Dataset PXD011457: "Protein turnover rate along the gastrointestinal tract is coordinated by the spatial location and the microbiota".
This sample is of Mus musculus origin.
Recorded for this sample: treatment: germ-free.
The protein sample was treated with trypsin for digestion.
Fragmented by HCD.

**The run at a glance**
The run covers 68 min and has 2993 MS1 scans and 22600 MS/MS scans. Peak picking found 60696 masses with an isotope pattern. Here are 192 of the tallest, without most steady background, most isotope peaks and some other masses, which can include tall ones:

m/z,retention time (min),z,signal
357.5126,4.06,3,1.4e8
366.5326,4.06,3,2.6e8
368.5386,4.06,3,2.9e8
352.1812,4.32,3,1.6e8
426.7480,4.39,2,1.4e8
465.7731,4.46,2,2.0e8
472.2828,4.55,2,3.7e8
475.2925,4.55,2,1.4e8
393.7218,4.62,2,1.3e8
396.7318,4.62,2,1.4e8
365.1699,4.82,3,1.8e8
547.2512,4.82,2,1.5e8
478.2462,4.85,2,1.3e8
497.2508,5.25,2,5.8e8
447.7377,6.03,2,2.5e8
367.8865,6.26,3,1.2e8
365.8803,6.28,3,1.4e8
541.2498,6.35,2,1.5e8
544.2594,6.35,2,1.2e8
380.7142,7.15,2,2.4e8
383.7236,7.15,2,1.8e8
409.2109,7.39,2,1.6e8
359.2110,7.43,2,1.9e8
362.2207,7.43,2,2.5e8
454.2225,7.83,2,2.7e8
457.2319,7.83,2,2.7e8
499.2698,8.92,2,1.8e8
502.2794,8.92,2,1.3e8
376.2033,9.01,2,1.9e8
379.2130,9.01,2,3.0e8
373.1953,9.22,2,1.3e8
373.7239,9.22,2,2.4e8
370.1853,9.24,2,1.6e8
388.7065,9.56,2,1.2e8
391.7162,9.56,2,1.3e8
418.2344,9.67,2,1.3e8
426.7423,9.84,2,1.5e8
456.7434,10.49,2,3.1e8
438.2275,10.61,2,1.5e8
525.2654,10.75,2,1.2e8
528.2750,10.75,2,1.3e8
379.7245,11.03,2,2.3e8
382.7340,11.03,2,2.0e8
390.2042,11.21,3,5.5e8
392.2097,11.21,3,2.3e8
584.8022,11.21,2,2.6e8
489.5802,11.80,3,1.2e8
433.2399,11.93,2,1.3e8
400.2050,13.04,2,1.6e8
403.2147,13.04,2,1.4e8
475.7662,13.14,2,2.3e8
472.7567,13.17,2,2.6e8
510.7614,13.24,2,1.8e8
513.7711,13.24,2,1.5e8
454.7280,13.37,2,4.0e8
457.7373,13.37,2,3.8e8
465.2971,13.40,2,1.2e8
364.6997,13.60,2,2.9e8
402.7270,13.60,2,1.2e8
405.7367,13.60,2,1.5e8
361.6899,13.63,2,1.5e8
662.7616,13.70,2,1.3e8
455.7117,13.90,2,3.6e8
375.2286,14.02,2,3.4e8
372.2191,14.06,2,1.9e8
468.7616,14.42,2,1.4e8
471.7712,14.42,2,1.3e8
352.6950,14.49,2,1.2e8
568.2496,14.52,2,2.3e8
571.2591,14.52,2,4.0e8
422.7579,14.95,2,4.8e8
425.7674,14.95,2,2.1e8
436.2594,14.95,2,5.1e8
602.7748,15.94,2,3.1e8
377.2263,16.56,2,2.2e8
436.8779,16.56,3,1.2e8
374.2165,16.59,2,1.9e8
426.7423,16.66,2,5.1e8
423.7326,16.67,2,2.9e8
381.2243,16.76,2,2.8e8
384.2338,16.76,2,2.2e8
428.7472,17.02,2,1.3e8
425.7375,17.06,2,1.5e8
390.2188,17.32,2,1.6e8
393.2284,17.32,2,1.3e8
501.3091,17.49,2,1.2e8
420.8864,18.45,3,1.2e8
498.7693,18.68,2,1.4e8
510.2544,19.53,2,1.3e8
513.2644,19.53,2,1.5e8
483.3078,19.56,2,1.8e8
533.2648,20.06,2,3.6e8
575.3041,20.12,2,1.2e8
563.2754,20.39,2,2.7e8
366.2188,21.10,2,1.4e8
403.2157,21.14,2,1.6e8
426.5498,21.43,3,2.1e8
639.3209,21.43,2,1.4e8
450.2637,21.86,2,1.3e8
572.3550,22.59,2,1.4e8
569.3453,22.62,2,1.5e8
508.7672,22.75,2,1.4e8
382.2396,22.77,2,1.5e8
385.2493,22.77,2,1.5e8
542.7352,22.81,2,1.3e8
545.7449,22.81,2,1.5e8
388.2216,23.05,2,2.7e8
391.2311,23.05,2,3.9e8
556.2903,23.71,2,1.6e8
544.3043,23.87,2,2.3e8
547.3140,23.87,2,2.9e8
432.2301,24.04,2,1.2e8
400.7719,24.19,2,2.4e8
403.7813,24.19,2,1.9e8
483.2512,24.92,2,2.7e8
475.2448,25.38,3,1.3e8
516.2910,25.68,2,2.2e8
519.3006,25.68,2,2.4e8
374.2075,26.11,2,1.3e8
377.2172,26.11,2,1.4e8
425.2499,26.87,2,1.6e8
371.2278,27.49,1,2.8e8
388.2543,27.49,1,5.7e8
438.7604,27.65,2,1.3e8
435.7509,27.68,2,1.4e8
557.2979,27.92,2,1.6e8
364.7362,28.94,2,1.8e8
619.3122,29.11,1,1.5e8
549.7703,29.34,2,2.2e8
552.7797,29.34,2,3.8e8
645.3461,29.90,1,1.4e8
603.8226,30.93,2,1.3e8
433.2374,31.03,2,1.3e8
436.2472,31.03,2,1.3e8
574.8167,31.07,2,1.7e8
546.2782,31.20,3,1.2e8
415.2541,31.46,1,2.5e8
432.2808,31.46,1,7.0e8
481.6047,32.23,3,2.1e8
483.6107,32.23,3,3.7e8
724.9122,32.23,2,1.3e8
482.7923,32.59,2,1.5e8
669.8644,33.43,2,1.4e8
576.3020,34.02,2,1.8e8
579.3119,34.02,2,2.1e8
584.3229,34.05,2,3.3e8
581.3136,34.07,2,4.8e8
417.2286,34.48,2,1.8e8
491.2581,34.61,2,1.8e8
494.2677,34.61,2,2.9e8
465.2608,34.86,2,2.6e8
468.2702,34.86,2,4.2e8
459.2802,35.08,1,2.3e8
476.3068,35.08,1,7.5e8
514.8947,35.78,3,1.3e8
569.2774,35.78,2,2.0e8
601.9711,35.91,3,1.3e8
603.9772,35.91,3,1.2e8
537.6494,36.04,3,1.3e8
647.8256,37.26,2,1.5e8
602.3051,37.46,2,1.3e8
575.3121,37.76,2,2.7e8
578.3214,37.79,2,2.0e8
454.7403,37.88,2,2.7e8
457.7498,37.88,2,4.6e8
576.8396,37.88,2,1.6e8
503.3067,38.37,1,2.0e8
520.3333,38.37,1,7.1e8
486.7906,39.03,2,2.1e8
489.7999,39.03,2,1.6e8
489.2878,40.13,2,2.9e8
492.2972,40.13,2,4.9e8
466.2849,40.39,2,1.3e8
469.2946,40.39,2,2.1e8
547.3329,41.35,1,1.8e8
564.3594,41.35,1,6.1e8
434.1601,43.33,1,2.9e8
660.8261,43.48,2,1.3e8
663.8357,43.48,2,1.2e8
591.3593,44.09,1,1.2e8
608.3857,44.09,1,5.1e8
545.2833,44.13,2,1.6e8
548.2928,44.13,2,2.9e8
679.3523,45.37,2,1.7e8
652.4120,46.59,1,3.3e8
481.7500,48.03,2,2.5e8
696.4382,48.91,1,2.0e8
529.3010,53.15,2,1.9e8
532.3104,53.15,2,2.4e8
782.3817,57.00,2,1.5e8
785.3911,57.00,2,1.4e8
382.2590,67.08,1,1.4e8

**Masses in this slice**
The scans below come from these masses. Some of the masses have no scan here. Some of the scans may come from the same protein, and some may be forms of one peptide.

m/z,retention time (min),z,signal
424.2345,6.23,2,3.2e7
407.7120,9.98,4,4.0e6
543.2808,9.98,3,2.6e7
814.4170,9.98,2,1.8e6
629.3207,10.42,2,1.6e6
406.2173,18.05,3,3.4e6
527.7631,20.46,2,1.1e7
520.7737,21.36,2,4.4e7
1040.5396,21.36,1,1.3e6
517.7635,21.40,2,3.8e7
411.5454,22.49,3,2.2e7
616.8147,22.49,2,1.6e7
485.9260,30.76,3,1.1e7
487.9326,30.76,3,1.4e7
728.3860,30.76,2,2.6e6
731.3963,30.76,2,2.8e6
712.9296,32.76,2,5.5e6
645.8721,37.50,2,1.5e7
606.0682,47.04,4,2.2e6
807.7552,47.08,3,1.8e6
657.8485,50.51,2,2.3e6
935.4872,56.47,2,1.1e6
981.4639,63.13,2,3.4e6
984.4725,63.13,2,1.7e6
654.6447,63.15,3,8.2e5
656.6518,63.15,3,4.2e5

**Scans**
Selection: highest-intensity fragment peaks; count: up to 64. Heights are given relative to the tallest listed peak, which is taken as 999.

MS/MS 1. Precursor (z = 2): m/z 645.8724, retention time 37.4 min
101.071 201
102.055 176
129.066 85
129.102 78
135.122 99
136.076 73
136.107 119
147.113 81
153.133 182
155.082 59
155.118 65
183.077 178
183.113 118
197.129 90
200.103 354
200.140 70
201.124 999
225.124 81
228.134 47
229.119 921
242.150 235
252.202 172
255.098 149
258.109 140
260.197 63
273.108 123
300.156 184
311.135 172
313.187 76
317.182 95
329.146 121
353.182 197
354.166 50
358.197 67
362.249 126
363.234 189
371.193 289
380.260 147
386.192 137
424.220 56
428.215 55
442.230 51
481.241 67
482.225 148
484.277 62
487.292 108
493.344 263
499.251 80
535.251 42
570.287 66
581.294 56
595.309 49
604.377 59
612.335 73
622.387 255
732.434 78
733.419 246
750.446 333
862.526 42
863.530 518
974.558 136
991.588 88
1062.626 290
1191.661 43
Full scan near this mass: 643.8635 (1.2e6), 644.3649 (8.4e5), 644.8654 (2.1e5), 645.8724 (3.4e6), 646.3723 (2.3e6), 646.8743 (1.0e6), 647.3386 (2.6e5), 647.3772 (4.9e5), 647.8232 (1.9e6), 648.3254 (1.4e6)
First choice: VEAQLQELQVK(+6)
Confidence in the match: 99%
Not ruled out: none
From: Myosin-9 (Myh9, Q8VDD5)
Labelled peaks:
  101.071 imm. Q
  102.055 imm. E
  135.122 y1-H2O
  136.107 y1-NH3
  153.133 y1
  200.103 internal AQ
  200.140 internal QV-CO
  201.124 a2
  228.134 internal QV
  229.119 b2
  242.150 internal QL
  252.202 y2
  258.109 internal QE
  300.156 b3
  311.135 internal EAQ-H2O
  313.187 internal AQL
  329.146 internal EAQ
  353.182 internal LQE-H2O
  362.249 y3-H2O
  363.234 y3-NH3
  371.193 internal LQE
  380.260 y3
  428.215 b4
  442.230 internal EAQL
  484.277 internal LQEL
  487.292 y8-H2O(2+)
  493.344 y4
  499.251 internal QLQE
  604.377 y5-H2O
  622.387 y5
  732.434 y6-H2O
  733.419 y6-NH3
  750.446 y6
  863.530 y7
  974.558 y8-NH3
  991.588 y8
  1062.626 y9
  1191.661 y10

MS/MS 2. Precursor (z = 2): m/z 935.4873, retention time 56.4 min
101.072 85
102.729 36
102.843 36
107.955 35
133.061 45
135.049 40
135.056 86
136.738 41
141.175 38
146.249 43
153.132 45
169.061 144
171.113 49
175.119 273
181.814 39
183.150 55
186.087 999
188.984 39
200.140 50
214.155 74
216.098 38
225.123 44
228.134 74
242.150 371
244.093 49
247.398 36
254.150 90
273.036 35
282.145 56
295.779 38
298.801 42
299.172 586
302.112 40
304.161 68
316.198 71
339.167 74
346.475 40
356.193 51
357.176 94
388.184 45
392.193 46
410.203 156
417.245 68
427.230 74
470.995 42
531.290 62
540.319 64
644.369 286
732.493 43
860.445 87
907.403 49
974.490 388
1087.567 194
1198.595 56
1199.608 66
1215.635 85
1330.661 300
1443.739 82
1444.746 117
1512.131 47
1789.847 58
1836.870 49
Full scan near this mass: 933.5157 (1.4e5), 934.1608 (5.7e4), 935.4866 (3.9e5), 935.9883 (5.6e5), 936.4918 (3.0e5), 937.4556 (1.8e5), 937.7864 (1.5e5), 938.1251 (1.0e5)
First choice: ANLQIDQINTDLNLER
Confidence in the match: 99%
Not ruled out: none
From: Myosin-9 (Myh9, Q8VDD5)
Labelled peaks:
  101.072 imm. Q
  169.061 b2-NH3
  175.119 y1
  186.087 b2
  200.140 internal NL-CO
  214.155 internal LQ-CO
  216.098 internal NT
  228.134 internal NL
  242.150 internal LQ
  244.093 internal DQ
  282.145 b3-NH3
  299.172 b3
  304.161 y2
  356.193 internal NLQ
  357.176 internal QID
  410.203 b4-NH3
  417.245 y3
  427.230 b4
  531.290 y4
  540.319 b5
  644.369 y5
  860.445 y7
  974.490 y8
  1087.567 y9
  1198.595 y10-NH3
  1199.608 y10-NH3 iso1
  1215.635 y10
  1330.661 y11
  1443.739 y12
  1444.746 y12 iso1

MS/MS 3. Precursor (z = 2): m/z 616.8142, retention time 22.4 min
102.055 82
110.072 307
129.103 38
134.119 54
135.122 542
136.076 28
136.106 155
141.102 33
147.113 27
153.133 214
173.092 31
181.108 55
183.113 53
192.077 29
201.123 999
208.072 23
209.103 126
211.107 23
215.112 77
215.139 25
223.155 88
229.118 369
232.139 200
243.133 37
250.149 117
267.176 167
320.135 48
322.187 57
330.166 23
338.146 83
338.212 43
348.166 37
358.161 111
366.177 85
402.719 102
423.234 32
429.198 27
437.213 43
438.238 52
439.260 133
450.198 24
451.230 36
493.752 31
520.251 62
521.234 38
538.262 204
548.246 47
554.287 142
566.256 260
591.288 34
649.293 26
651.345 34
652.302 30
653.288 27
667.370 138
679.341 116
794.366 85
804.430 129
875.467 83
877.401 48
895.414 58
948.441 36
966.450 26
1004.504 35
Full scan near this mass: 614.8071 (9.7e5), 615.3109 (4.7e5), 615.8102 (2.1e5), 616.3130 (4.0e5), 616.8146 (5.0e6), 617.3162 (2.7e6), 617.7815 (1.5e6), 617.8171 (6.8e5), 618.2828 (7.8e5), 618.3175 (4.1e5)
First choice: DLEAHIDTANK(+6)
Confidence in the match: 99%
Not ruled out: none
From: Myosin-9 (Myh9, Q8VDD5)
Labelled peaks:
  102.055 imm. E
  110.072 imm. H
  135.122 y1-H2O
  136.106 y1-NH3
  153.133 y1
  173.092 internal TA
  181.108 internal AH-CO
  201.123 a2
  209.103 internal AH
  211.107 b2-H2O
  215.139 internal LE-CO
  229.118 b2
  243.133 internal LE
  250.149 y2-NH3
  267.176 y2
  320.135 internal EAH-H2O
  322.187 internal AHI
  330.166 a3
  338.146 internal EAH
  338.212 y3
  358.161 b3
  366.177 internal HID
  402.719 y7(2+)
  429.198 b4
  437.213 internal AHID
  438.238 y8(2+)
  439.260 y4
  451.230 internal LEAH
  493.752 y9-H2O(2+)
  538.262 a5
  548.246 b5-H2O
  554.287 y5
  566.256 b5
  651.345 a6
  667.370 y6
  679.341 b6
  794.366 b7
  804.430 y7
  875.467 y8
  877.401 b8-H2O
  895.414 b8
  948.441 b9-H2O
  966.450 b9
  1004.504 y9

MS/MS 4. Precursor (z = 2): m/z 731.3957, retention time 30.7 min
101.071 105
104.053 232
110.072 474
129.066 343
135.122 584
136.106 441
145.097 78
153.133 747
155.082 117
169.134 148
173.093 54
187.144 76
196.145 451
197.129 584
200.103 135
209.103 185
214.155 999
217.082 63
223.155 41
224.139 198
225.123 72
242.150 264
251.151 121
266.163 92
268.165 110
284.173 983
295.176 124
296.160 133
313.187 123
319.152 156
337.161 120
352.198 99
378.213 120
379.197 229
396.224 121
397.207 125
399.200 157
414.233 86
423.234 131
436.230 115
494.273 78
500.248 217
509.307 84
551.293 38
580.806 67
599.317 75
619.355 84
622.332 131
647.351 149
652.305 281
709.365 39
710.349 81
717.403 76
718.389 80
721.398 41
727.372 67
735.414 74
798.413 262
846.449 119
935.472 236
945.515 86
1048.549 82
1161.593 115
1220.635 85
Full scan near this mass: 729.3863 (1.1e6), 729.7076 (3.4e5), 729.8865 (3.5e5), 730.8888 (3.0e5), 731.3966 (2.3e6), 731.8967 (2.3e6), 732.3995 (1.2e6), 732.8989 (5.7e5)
First choice: QIATLHAQVTDMK(+6)
Confidence in the match: 99%
Not ruled out: none
From: Myosin-9 (Myh9, Q8VDD5)
Labelled peaks:
  101.071 a1
  104.053 imm. M
  110.072 imm. H
  135.122 y1-H2O
  136.106 y1-NH3
  145.097 internal AT-CO
  153.133 y1
  155.082 internal AT-H2O
  173.093 internal AT
  200.103 internal AQ
  209.103 internal HA
  214.155 a2
  217.082 internal TD
  223.155 internal LH-CO
  224.139 b2-H2O
  225.123 b2-NH3
  242.150 b2
  251.151 internal LH
  266.163 y2-H2O
  284.173 y2
  295.176 b3-H2O
  296.160 b3-NH3
  313.187 b3
  337.161 internal HAQ
  352.198 internal TLH
  396.224 b4-H2O
  397.207 b4-NH3
  399.200 y3
  414.233 b4
  423.234 b8-H2O(2+)
  436.230 internal HAQV
  500.248 y4
  509.307 b5-H2O
  580.806 b11-H2O(2+)
  599.317 y5
  647.351 b6-NH3
  709.365 y6-H2O
  710.349 y6-NH3
  717.403 b7-H2O
  718.389 b7-NH3
  727.372 y6
  735.414 b7
  798.413 y7
  846.449 b8-NH3
  935.472 y8
  945.515 b9-NH3
  1048.549 y9
  1161.593 b11-NH3
  1220.635 y11

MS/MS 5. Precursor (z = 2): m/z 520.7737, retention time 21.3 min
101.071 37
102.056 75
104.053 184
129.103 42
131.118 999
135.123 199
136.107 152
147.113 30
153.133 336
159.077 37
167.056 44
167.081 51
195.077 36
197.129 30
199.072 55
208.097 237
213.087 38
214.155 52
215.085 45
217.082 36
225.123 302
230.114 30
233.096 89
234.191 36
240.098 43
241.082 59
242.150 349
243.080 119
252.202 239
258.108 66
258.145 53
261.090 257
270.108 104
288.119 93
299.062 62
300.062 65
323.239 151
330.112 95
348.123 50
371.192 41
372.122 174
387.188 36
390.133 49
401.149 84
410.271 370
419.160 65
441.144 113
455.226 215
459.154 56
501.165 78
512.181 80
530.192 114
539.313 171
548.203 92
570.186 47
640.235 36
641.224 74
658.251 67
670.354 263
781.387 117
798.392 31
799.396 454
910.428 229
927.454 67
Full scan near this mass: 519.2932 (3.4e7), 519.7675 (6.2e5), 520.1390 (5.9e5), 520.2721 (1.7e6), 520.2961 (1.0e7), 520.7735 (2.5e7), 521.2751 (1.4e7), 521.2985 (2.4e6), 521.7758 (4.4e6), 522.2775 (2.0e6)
First choice: LQEMESAVK(+6)
Confidence in the match: 99%
Not ruled out: none
From: Myosin-9 (Myh9, Q8VDD5)
Labelled peaks:
  101.071 imm. Q
  102.056 imm. E
  104.053 imm. M
  135.123 y1-H2O
  136.107 y1-NH3
  153.133 y1
  159.077 internal SA
  199.072 internal ES-H2O
  214.155 a2
  217.082 internal ES
  225.123 b2-NH3
  230.114 internal QE-CO
  233.096 internal EM-CO
  234.191 y2-H2O
  240.098 internal QE-H2O
  242.150 b2
  243.080 internal EM-H2O
  252.202 y2
  258.108 internal QE
  258.145 internal SAV
  261.090 internal EM
  270.108 internal ESA-H2O
  288.119 internal ESA
  323.239 y3
  330.112 internal MES-H2O
  348.123 internal MES
  371.192 b3
  372.122 internal EME-H2O
  387.188 internal ESAV
  390.133 internal EME
  410.271 y4
  419.160 internal MESA
  455.226 y8-H2O(2+)
  539.313 y5
  670.354 y6
  781.387 y7-H2O
  799.396 y7
  910.428 y8-NH3
  927.454 y8

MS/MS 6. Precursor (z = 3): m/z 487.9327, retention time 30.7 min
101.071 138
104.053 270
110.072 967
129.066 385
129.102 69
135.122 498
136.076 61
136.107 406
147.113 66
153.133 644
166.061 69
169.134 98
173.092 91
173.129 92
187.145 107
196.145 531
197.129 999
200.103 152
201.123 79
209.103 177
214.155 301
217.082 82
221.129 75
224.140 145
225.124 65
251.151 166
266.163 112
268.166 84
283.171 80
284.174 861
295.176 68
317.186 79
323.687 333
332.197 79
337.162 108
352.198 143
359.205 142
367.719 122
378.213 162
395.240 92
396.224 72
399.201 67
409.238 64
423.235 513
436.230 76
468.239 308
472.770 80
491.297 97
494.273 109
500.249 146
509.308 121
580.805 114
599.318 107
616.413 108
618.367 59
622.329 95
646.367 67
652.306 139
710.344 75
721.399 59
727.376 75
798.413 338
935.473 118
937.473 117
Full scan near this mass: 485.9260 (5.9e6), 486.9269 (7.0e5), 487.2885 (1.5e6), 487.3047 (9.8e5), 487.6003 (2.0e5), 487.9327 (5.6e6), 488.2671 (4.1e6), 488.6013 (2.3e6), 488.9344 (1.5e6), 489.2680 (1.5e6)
The same neutral mass as scan 4, in a different charge state and at about the same time. Recurring here: scan 4's y1, y2, y3, y4, y5, y6, y7 and y8.
First choice: QIATLHAQVTDMK(+6)
Confidence in the match: 99%
Not ruled out: none
From: Myosin-9 (Myh9, Q8VDD5)
Labelled peaks:
  101.071 a1
  104.053 imm. M
  110.072 imm. H
  135.122 y1-H2O
  136.107 y1-NH3
  153.133 y1
  173.092 internal AT
  173.129 internal VT-CO
  200.103 y3(2+)
  201.123 internal VT
  209.103 internal HA
  214.155 a2
  217.082 internal TD
  224.140 b2-H2O
  225.124 b2-NH3
  251.151 internal LH
  266.163 y2-H2O
  284.174 y2
  295.176 b3-H2O
  323.687 b6-H2O(2+)
  337.162 internal HAQ
  352.198 internal TLH
  359.205 b7-H2O(2+)
  396.224 b4-H2O
  399.201 y3
  423.235 b8-H2O(2+)
  436.230 internal HAQV
  468.239 y8(2+)
  472.770 b9-H2O(2+)
  500.249 y4
  509.308 b5-H2O
  580.805 b11-H2O(2+)
  599.318 y5
  646.367 b6-H2O
  710.344 y6-NH3
  727.376 y6
  798.413 y7
  935.473 y8

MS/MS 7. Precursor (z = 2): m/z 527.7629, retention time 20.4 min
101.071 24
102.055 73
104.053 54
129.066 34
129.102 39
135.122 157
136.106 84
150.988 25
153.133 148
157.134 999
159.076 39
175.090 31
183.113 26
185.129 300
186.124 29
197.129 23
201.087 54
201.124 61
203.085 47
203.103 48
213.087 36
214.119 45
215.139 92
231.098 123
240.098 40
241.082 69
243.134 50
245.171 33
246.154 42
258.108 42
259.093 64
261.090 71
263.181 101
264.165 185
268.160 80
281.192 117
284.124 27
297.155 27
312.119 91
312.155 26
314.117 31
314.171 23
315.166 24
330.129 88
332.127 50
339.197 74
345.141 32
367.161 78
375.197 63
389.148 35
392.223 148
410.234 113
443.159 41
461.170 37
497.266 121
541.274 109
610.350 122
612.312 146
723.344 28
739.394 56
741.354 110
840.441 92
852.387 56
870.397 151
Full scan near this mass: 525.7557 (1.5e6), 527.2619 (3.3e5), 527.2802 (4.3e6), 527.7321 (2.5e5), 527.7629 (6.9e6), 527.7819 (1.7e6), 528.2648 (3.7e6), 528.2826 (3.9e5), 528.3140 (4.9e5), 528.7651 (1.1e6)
First choice: ALEEAMEQK(+6)
Confidence in the match: 99%
Not ruled out: none
From: Myosin-9 (Myh9, Q8VDD5)
Labelled peaks:
  101.071 imm. Q
  102.055 imm. E
  104.053 imm. M
  135.122 y1-H2O
  136.106 y1-NH3
  153.133 y1
  157.134 a2
  175.090 internal AM-CO
  185.129 b2
  201.087 internal EA
  203.085 internal AM
  215.139 internal LE-CO
  231.098 internal EE-CO
  240.098 internal EQ-H2O
  241.082 internal EE-H2O
  243.134 internal LE
  258.108 internal EQ
  259.093 internal EE
  261.090 internal ME
  263.181 y2-H2O
  264.165 y2-NH3
  281.192 y2
  312.119 internal EEA-H2O
  314.117 internal EAM-H2O
  314.171 b3
  330.129 internal EEA
  332.127 internal EAM
  389.148 internal MEQ
  392.223 y3-H2O
  410.234 y3
  461.170 internal EEAM
  541.274 y4
  612.312 y5
  723.344 y6-H2O
  741.354 y6
  852.387 y7-H2O
  870.397 y7

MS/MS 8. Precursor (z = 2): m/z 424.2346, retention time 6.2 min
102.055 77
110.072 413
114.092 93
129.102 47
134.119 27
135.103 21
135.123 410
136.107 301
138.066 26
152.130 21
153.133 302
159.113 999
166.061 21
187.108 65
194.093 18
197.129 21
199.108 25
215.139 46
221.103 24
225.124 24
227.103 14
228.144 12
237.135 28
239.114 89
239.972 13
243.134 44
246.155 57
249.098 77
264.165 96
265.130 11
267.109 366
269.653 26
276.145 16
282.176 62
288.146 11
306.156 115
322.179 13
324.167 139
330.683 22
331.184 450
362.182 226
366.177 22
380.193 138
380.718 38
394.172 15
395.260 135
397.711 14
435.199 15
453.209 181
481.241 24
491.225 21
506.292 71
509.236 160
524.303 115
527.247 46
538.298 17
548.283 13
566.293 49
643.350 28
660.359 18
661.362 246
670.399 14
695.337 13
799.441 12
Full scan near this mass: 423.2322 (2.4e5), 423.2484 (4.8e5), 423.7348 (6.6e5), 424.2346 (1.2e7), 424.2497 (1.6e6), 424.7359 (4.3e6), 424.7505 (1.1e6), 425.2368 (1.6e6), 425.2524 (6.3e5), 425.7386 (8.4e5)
First choice: SVHELEK(+6)
Confidence in the match: 99%
Not ruled out: none
From: Myosin-9 (Myh9, Q8VDD5)
Labelled peaks:
  102.055 imm. E
  110.072 imm. H
  135.123 y1-H2O
  136.107 y1-NH3
  153.133 y1
  159.113 a2
  187.108 b2
  215.139 internal EL-CO
  225.124 internal EL-H2O
  237.135 internal VH
  239.114 internal HE-CO
  243.134 internal EL
  249.098 internal HE-H2O
  264.165 y2-H2O
  267.109 internal HE
  282.176 y2
  306.156 b3-H2O
  322.179 y5-H2O(2+)
  324.167 b3
  331.184 y5(2+)
  362.182 internal HEL-H2O
  366.177 internal VHE
  380.193 internal HEL
  380.718 y6(2+)
  395.260 y3
  435.199 b4-H2O
  453.209 b4
  506.292 y4-H2O
  509.236 internal HELE
  524.303 y4
  538.298 a5
  548.283 b5-H2O
  566.293 b5
  643.350 y5-H2O
  661.362 y5
  695.337 b6

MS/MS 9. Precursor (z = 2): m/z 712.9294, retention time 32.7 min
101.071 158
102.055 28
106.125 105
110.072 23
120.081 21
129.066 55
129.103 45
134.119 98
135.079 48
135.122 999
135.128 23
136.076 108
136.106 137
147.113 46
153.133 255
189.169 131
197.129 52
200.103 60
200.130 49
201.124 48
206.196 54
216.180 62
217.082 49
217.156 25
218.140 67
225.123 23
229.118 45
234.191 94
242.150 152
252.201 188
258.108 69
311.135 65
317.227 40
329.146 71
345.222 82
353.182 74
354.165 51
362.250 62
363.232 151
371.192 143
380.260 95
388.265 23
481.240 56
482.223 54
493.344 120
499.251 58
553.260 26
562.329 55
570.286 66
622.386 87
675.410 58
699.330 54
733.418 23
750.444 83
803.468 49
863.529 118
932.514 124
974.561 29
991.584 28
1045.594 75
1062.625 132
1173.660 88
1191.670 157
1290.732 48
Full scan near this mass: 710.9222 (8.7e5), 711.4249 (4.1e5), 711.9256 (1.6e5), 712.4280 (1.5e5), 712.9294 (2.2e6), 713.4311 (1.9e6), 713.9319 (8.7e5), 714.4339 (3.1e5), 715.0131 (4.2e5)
Compared with scan 1, this peptide measures about 134.11 Da heavier. Recurring here: that scan's y3, y4, y5, y6, y7, y8, y9 and y10. Moved by the same mass: that scan's b2 to 363.232 (b3 here), b4 to 562.329 (b5 here).
First choice: K(+6)VEAQLQELQVK(+6)
Confidence in the match: 99%
Not ruled out: none
From: Myosin-9 (Myh9, Q8VDD5)
Labelled peaks:
  101.071 imm. Q
  102.055 imm. E
  135.122 y1-H2O
  136.106 y1-NH3
  153.133 y1
  200.103 internal AQ
  201.124 internal VE-CO
  206.196 a2
  216.180 b2-H2O
  229.118 internal VE
  234.191 b2
  242.150 internal QL
  252.201 y2
  258.108 internal QE
  311.135 internal EAQ-H2O
  329.146 internal EAQ
  345.222 b3-H2O
  353.182 internal LQE-H2O
  362.250 y3-H2O
  363.232 b3
  371.192 internal LQE
  380.260 y3
  493.344 y4
  499.251 internal QLQE
  562.329 b5
  622.386 y5
  675.410 b6
  733.418 y6-NH3
  750.444 y6
  803.468 b7
  863.529 y7
  932.514 b8
  974.561 y8-NH3
  991.584 y8
  1045.594 b9
  1062.625 y9
  1173.660 b10
  1191.670 y10
  1290.732 y11

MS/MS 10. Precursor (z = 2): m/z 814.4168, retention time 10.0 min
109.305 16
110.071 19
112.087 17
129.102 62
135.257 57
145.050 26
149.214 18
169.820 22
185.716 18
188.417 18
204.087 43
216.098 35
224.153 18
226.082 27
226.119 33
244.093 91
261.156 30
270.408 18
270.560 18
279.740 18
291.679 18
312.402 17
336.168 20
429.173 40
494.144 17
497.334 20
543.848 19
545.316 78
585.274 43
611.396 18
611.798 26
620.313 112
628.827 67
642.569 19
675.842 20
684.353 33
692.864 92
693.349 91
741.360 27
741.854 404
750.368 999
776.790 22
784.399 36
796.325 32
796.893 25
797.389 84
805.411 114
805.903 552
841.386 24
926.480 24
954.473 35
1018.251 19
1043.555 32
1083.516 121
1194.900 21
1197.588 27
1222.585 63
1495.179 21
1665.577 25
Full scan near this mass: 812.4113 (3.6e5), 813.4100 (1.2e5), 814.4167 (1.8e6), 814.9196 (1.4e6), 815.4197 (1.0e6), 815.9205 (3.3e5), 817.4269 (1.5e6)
First choice: NENARQQLERQNK
Confidence in the match: 99%
Not ruled out: none
From: Myosin-9 (Myh9, Q8VDD5)
Labelled peaks:
  112.087 imm. R-NH3
  129.102 y1-H2O
  216.098 a2
  226.082 b2-H2O
  244.093 b2
  261.156 y2
  429.173 b4
  545.316 y4
  585.274 b5
  611.798 b10-NH3(2+)
  620.313 b10(2+)
  741.360 b12(2+)
  805.411 p-H2O(2+)
  805.903 p-NH3(2+)
  841.386 b7
  926.480 a8
  954.473 b8
  1043.555 y8
  1083.516 b9
  1222.585 b10-NH3

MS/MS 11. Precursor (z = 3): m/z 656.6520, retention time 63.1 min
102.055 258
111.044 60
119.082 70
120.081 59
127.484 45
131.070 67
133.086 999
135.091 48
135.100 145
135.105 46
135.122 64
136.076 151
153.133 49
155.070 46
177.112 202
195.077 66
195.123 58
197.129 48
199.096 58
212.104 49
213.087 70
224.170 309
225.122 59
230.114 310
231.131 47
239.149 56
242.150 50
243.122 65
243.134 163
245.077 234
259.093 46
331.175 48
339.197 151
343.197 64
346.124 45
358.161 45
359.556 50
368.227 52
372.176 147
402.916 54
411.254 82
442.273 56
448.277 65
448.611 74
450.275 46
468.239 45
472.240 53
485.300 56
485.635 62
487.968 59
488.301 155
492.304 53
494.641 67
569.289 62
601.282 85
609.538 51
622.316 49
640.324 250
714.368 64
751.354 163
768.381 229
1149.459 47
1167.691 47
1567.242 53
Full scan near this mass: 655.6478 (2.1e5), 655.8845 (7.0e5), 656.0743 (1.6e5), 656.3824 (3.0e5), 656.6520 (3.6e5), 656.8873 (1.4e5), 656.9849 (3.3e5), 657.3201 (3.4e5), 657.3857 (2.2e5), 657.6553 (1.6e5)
First choice: TQLEELEDELQATEDAK(+6)
Confidence in the match: 99%
Not ruled out: none
From: Myosin-9 (Myh9, Q8VDD5) (or a close relative)
Labelled peaks:
  102.055 imm. E
  135.122 y1-H2O
  153.133 y1
  212.104 b2-H2O
  213.087 b2-NH3
  224.170 y2
  230.114 b2
  339.197 y3
  343.197 b3
  346.124 internal TED
  358.161 internal LED
  372.176 internal LEE
  468.239 y4
  472.240 b4
  569.289 y5
  601.282 b5
  622.316 y6-H2O
  640.324 y6
  714.368 b6
  751.354 y7-NH3
  768.381 y7

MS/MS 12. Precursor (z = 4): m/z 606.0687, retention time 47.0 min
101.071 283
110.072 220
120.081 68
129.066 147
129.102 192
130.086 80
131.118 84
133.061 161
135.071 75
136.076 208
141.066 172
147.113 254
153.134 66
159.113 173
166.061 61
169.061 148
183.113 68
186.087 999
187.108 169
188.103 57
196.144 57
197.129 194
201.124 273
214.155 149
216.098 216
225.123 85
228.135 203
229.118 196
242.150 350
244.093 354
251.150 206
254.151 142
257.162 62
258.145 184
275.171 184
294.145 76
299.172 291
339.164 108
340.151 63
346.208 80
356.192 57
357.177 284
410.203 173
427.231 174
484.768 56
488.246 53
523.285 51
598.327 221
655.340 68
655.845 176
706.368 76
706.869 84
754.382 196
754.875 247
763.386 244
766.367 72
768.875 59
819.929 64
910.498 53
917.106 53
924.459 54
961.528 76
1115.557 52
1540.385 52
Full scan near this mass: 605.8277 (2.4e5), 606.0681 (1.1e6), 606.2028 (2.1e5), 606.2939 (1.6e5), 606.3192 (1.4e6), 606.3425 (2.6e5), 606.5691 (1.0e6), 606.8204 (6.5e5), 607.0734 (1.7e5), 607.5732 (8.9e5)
Compared with scan 2, the neutral mass is about 551.29 Da heavier. Recurring here: scan 2's b2, b3 and b4.
First choice: ANLQIDQINTDLNLERSHAQK
Confidence in the match: 99%
Not ruled out: none
From: Myosin-9 (Myh9, Q8VDD5)
Labelled peaks:
  101.071 imm. Q
  110.072 imm. H
  129.102 y1-H2O
  130.086 y1-NH3
  147.113 y1
  169.061 b2-NH3
  186.087 b2
  188.103 internal NT-CO
  201.124 internal ID-CO
  214.155 internal LQ-CO
  216.098 internal NT
  228.135 internal NL
  229.118 internal ID
  242.150 internal LQ
  244.093 internal DQ
  257.162 y2-H2O
  258.145 y2-NH3
  275.171 y2
  299.172 b3
  346.208 y3
  356.192 internal NLQ
  357.177 internal QID
  410.203 b4-NH3
  427.231 b4
  484.768 y8(2+)
  523.285 b5-NH3
  598.327 y10(2+)
  655.340 b6
  655.845 y11(2+)
  706.368 y12(2+)
  706.869 y12(2+) iso1
  754.382 y13-H2O(2+)
  754.875 y13-NH3(2+)
  763.386 y13(2+)
  766.367 b7-NH3
  819.929 y14(2+)

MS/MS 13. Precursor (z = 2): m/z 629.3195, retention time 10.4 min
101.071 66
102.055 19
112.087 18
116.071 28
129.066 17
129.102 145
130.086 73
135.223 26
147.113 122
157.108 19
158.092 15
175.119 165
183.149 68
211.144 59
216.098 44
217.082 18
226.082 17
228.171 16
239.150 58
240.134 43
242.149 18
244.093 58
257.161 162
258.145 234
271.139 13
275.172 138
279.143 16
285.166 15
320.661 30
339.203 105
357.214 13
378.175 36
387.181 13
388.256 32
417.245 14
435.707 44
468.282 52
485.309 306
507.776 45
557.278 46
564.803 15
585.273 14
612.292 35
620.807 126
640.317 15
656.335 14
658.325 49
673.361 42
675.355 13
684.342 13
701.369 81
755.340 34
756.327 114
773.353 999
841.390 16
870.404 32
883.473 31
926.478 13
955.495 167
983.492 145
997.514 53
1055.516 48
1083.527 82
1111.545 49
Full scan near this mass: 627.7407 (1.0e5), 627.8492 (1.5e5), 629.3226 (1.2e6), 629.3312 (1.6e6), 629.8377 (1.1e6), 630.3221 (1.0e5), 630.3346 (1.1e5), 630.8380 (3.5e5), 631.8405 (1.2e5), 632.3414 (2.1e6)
Against scan 10, the neutral mass is about 370.19 Da lighter. The peaks in common include scan 10's b2, b5, b7 and b9. Shifted by that mass: that scan's y4 to 175.119 (y1 here), y8 to 673.361 (y5 here).
First choice: NENARQQLER
Confidence in the match: 65%
Not ruled out: none
From: Myosin-9 (Myh9, Q8VDD5), if the peptide is right
Labelled peaks:
  101.071 imm. Q
  102.055 imm. E
  112.087 imm. R-NH3
  157.108 y1-H2O
  158.092 y1-NH3
  175.119 y1
  216.098 a2
  226.082 b2-H2O
  244.093 b2
  417.245 y3
  507.776 y8(2+)
  557.278 a5
  585.273 b5
  620.807 p-NH3(2+)
  656.335 y5-NH3
  673.361 y5
  841.390 b7
  883.473 y7-NH3
  997.514 y8-NH3
  1055.516 a9
  1083.527 b9

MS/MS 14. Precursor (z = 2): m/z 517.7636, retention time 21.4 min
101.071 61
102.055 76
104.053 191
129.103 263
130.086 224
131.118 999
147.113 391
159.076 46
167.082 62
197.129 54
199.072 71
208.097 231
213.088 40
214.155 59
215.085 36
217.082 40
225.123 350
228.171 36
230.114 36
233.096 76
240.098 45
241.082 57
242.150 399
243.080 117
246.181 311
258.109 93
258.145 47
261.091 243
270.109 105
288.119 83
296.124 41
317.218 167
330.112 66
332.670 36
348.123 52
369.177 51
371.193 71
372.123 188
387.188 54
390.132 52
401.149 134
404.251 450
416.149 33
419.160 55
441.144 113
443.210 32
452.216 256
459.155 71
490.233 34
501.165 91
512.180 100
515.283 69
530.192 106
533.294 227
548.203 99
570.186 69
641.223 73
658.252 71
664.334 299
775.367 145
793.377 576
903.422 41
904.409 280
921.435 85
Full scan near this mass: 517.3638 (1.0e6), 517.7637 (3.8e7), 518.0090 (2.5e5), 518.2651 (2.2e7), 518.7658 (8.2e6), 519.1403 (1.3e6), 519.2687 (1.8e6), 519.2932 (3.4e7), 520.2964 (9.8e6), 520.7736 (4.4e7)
Relative to scan 5, the neutral mass is about 6.02 Da lighter. The peaks in common include scan 5's b2 and b3. Shifted by that mass: scan 5's y1 to 147.113, y2 to 246.181, y3 to 317.218, y4 to 404.251, y5 to 533.294.
First choice: LQEMESAVK
Confidence in the match: 99%
Not ruled out: none
From: Myosin-9 (Myh9, Q8VDD5)
Labelled peaks:
  101.071 imm. Q
  102.055 imm. E
  104.053 imm. M
  129.103 y1-H2O
  130.086 y1-NH3
  147.113 y1
  159.076 internal SA
  199.072 internal ES-H2O
  214.155 a2
  217.082 internal ES
  225.123 b2-NH3
  228.171 y2-H2O
  230.114 internal QE-CO
  233.096 internal EM-CO
  240.098 internal QE-H2O
  242.150 b2
  243.080 internal EM-H2O
  246.181 y2
  258.109 internal QE
  258.145 y5-H2O(2+)
  261.091 internal EM
  270.109 internal ESA-H2O
  288.119 internal ESA
  317.218 y3
  330.112 internal MES-H2O
  332.670 y6(2+)
  348.123 internal MES
  371.193 b3
  372.123 internal EME-H2O
  387.188 internal ESAV
  390.132 internal EME
  404.251 y4
  419.160 internal MESA
  452.216 y8-H2O(2+)
  515.283 y5-H2O
  533.294 y5
  664.334 y6
  775.367 y7-H2O
  793.377 y7
  903.422 y8-H2O
  904.409 y8-NH3
  921.435 y8

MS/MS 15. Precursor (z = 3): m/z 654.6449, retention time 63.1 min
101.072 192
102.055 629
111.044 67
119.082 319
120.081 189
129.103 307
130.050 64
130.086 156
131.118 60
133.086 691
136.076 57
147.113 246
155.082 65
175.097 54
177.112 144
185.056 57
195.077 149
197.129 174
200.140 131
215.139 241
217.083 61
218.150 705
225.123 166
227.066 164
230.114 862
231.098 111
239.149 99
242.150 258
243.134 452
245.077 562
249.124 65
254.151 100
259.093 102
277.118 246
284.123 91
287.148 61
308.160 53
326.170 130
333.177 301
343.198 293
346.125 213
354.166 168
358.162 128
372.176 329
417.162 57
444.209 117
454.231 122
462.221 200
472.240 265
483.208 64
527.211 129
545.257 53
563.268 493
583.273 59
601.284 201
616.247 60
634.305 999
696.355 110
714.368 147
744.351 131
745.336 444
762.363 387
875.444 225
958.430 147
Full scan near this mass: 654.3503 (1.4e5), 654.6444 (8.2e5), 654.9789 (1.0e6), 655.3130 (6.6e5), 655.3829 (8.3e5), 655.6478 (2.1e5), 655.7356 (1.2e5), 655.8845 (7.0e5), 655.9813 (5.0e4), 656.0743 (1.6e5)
Relative to scan 11, this peptide measures about 6.02 Da lighter. Recurring here: that scan's b2, b3, b4, b5 and b6. Shifted by that mass: scan 11's y1 to 147.113, y2 to 218.150, y3 to 333.177, y4 to 462.221, y5 to 563.268.
First choice: TQLEELEDELQATEDAK
Confidence in the match: 99%
Not ruled out: none
From: Myosin-9 (Myh9, Q8VDD5) (or a close relative)
Labelled peaks:
  101.072 imm. Q
  102.055 imm. E
  129.103 y1-H2O
  130.086 y1-NH3
  147.113 y1
  200.140 y2-H2O
  215.139 internal LE-CO
  217.083 internal ED-CO
  218.150 y2
  225.123 internal LE-H2O
  227.066 internal ED-H2O
  230.114 b2
  231.098 internal TE
  242.150 internal QL
  243.134 internal LE
  245.077 internal ED
  259.093 internal EE
  326.170 b3-NH3
  333.177 y3
  343.198 b3
  346.125 internal TED
  354.166 internal LEE-H2O
  358.162 internal LED
  372.176 internal LEE
  417.162 internal ATED
  444.209 y4-H2O
  454.231 b4-H2O
  462.221 y4
  472.240 b4
  545.257 y5-H2O
  563.268 y5
  583.273 b5-H2O
  601.284 b5
  634.305 y6
  696.355 b6-H2O
  714.368 b6
  744.351 y7-H2O
  745.336 y7-NH3
  762.363 y7
  875.444 y8
  958.430 b8

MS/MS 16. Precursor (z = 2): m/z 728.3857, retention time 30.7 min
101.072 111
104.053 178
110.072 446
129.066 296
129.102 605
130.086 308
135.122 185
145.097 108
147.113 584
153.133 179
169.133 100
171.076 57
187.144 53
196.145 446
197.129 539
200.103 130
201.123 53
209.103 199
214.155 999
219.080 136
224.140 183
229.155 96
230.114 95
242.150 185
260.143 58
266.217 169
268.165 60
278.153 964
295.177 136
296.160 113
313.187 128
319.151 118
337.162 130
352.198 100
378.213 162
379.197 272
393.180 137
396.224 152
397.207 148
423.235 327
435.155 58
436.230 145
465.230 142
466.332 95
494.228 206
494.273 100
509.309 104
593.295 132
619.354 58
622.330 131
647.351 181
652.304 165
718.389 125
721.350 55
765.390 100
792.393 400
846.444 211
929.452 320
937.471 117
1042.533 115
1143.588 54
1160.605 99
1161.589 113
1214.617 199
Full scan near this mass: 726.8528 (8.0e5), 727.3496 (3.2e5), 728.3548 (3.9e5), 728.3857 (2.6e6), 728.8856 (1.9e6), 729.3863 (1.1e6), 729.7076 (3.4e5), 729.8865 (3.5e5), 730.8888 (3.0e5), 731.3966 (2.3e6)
Compared with scan 6, this peptide measures about 6.02 Da lighter. Moved by the same mass: that scan's y1 to 147.113, y2 to 278.153, y3 to 393.180, y4 to 494.228, y5 to 593.295.
First choice: QIATLHAQVTDMK
Confidence in the match: 99%
Not ruled out: none
From: Myosin-9 (Myh9, Q8VDD5)
Labelled peaks:
  101.072 a1
  104.053 imm. M
  110.072 imm. H
  129.102 y1-H2O
  130.086 y1-NH3
  147.113 y1
  200.103 internal AQ
  201.123 internal VT
  209.103 internal HA
  214.155 a2
  224.140 b2-H2O
  242.150 b2
  260.143 y2-H2O
  278.153 y2
  295.177 b3-H2O
  296.160 b3-NH3
  313.187 b3
  337.162 internal HAQ
  352.198 internal TLH
  393.180 y3
  396.224 b4-H2O
  397.207 b4-NH3
  423.235 b8-H2O(2+)
  436.230 internal HAQV
  465.230 y8(2+)
  494.228 y4
  509.309 b5-H2O
  593.295 y5
  647.351 b6-NH3
  718.389 b7-NH3
  721.350 y6
  792.393 y7
  846.444 b8-NH3
  929.452 y8
  1042.533 y9
  1143.588 y10
  1160.605 b11-H2O
  1161.589 b11-NH3
  1214.617 y11

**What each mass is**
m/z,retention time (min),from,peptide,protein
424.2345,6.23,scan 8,SVHELEK(+6),Myh9
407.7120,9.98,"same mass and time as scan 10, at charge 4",NENARQQLERQNK,Myh9
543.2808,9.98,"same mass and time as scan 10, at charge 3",NENARQQLERQNK,Myh9
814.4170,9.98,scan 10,NENARQQLERQNK,Myh9
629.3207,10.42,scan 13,NENARQQLER (uncertain),"Myh9, if the peptide is right"
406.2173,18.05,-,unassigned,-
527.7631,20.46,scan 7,ALEEAMEQK(+6),Myh9
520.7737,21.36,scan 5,LQEMESAVK(+6),Myh9
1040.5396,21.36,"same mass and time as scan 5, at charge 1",LQEMESAVK(+6),Myh9
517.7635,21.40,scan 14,LQEMESAVK,Myh9
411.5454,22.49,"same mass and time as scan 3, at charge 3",DLEAHIDTANK(+6),Myh9
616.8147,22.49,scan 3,DLEAHIDTANK(+6),Myh9
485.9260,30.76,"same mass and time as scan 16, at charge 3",QIATLHAQVTDMK,Myh9
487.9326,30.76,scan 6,QIATLHAQVTDMK(+6),Myh9
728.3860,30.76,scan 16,QIATLHAQVTDMK,Myh9
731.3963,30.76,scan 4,QIATLHAQVTDMK(+6),Myh9
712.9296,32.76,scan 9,K(+6)VEAQLQELQVK(+6),Myh9
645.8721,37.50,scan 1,VEAQLQELQVK(+6),Myh9
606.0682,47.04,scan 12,ANLQIDQINTDLNLERSHAQK,Myh9
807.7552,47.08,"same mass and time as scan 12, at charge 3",ANLQIDQINTDLNLERSHAQK,Myh9
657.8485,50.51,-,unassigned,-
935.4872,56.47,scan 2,ANLQIDQINTDLNLER,Myh9
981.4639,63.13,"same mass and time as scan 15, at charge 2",TQLEELEDELQATEDAK,Myh9 (or a close relative)
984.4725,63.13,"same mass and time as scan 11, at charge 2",TQLEELEDELQATEDAK(+6),Myh9 (or a close relative)
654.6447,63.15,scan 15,TQLEELEDELQATEDAK,Myh9 (or a close relative)
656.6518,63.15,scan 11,TQLEELEDELQATEDAK(+6),Myh9 (or a close relative)

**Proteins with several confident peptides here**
- Scans 1, 2, 3, 4, 5, 6, 7, 8, 9, 10, 11, 12, 14, 15 and 16: 11 peptides of Myosin-9 (Myh9, Q8VDD5). These scans cover residues 1249-1260, 1358-1370, 1484-1492, 1519-1525, 1539-1555, 1621-1631, 1755-1788 and 1794-1802 of its 1960 residues. 1 of the peptides could also come from a close relative. Scan 13 may belong here too.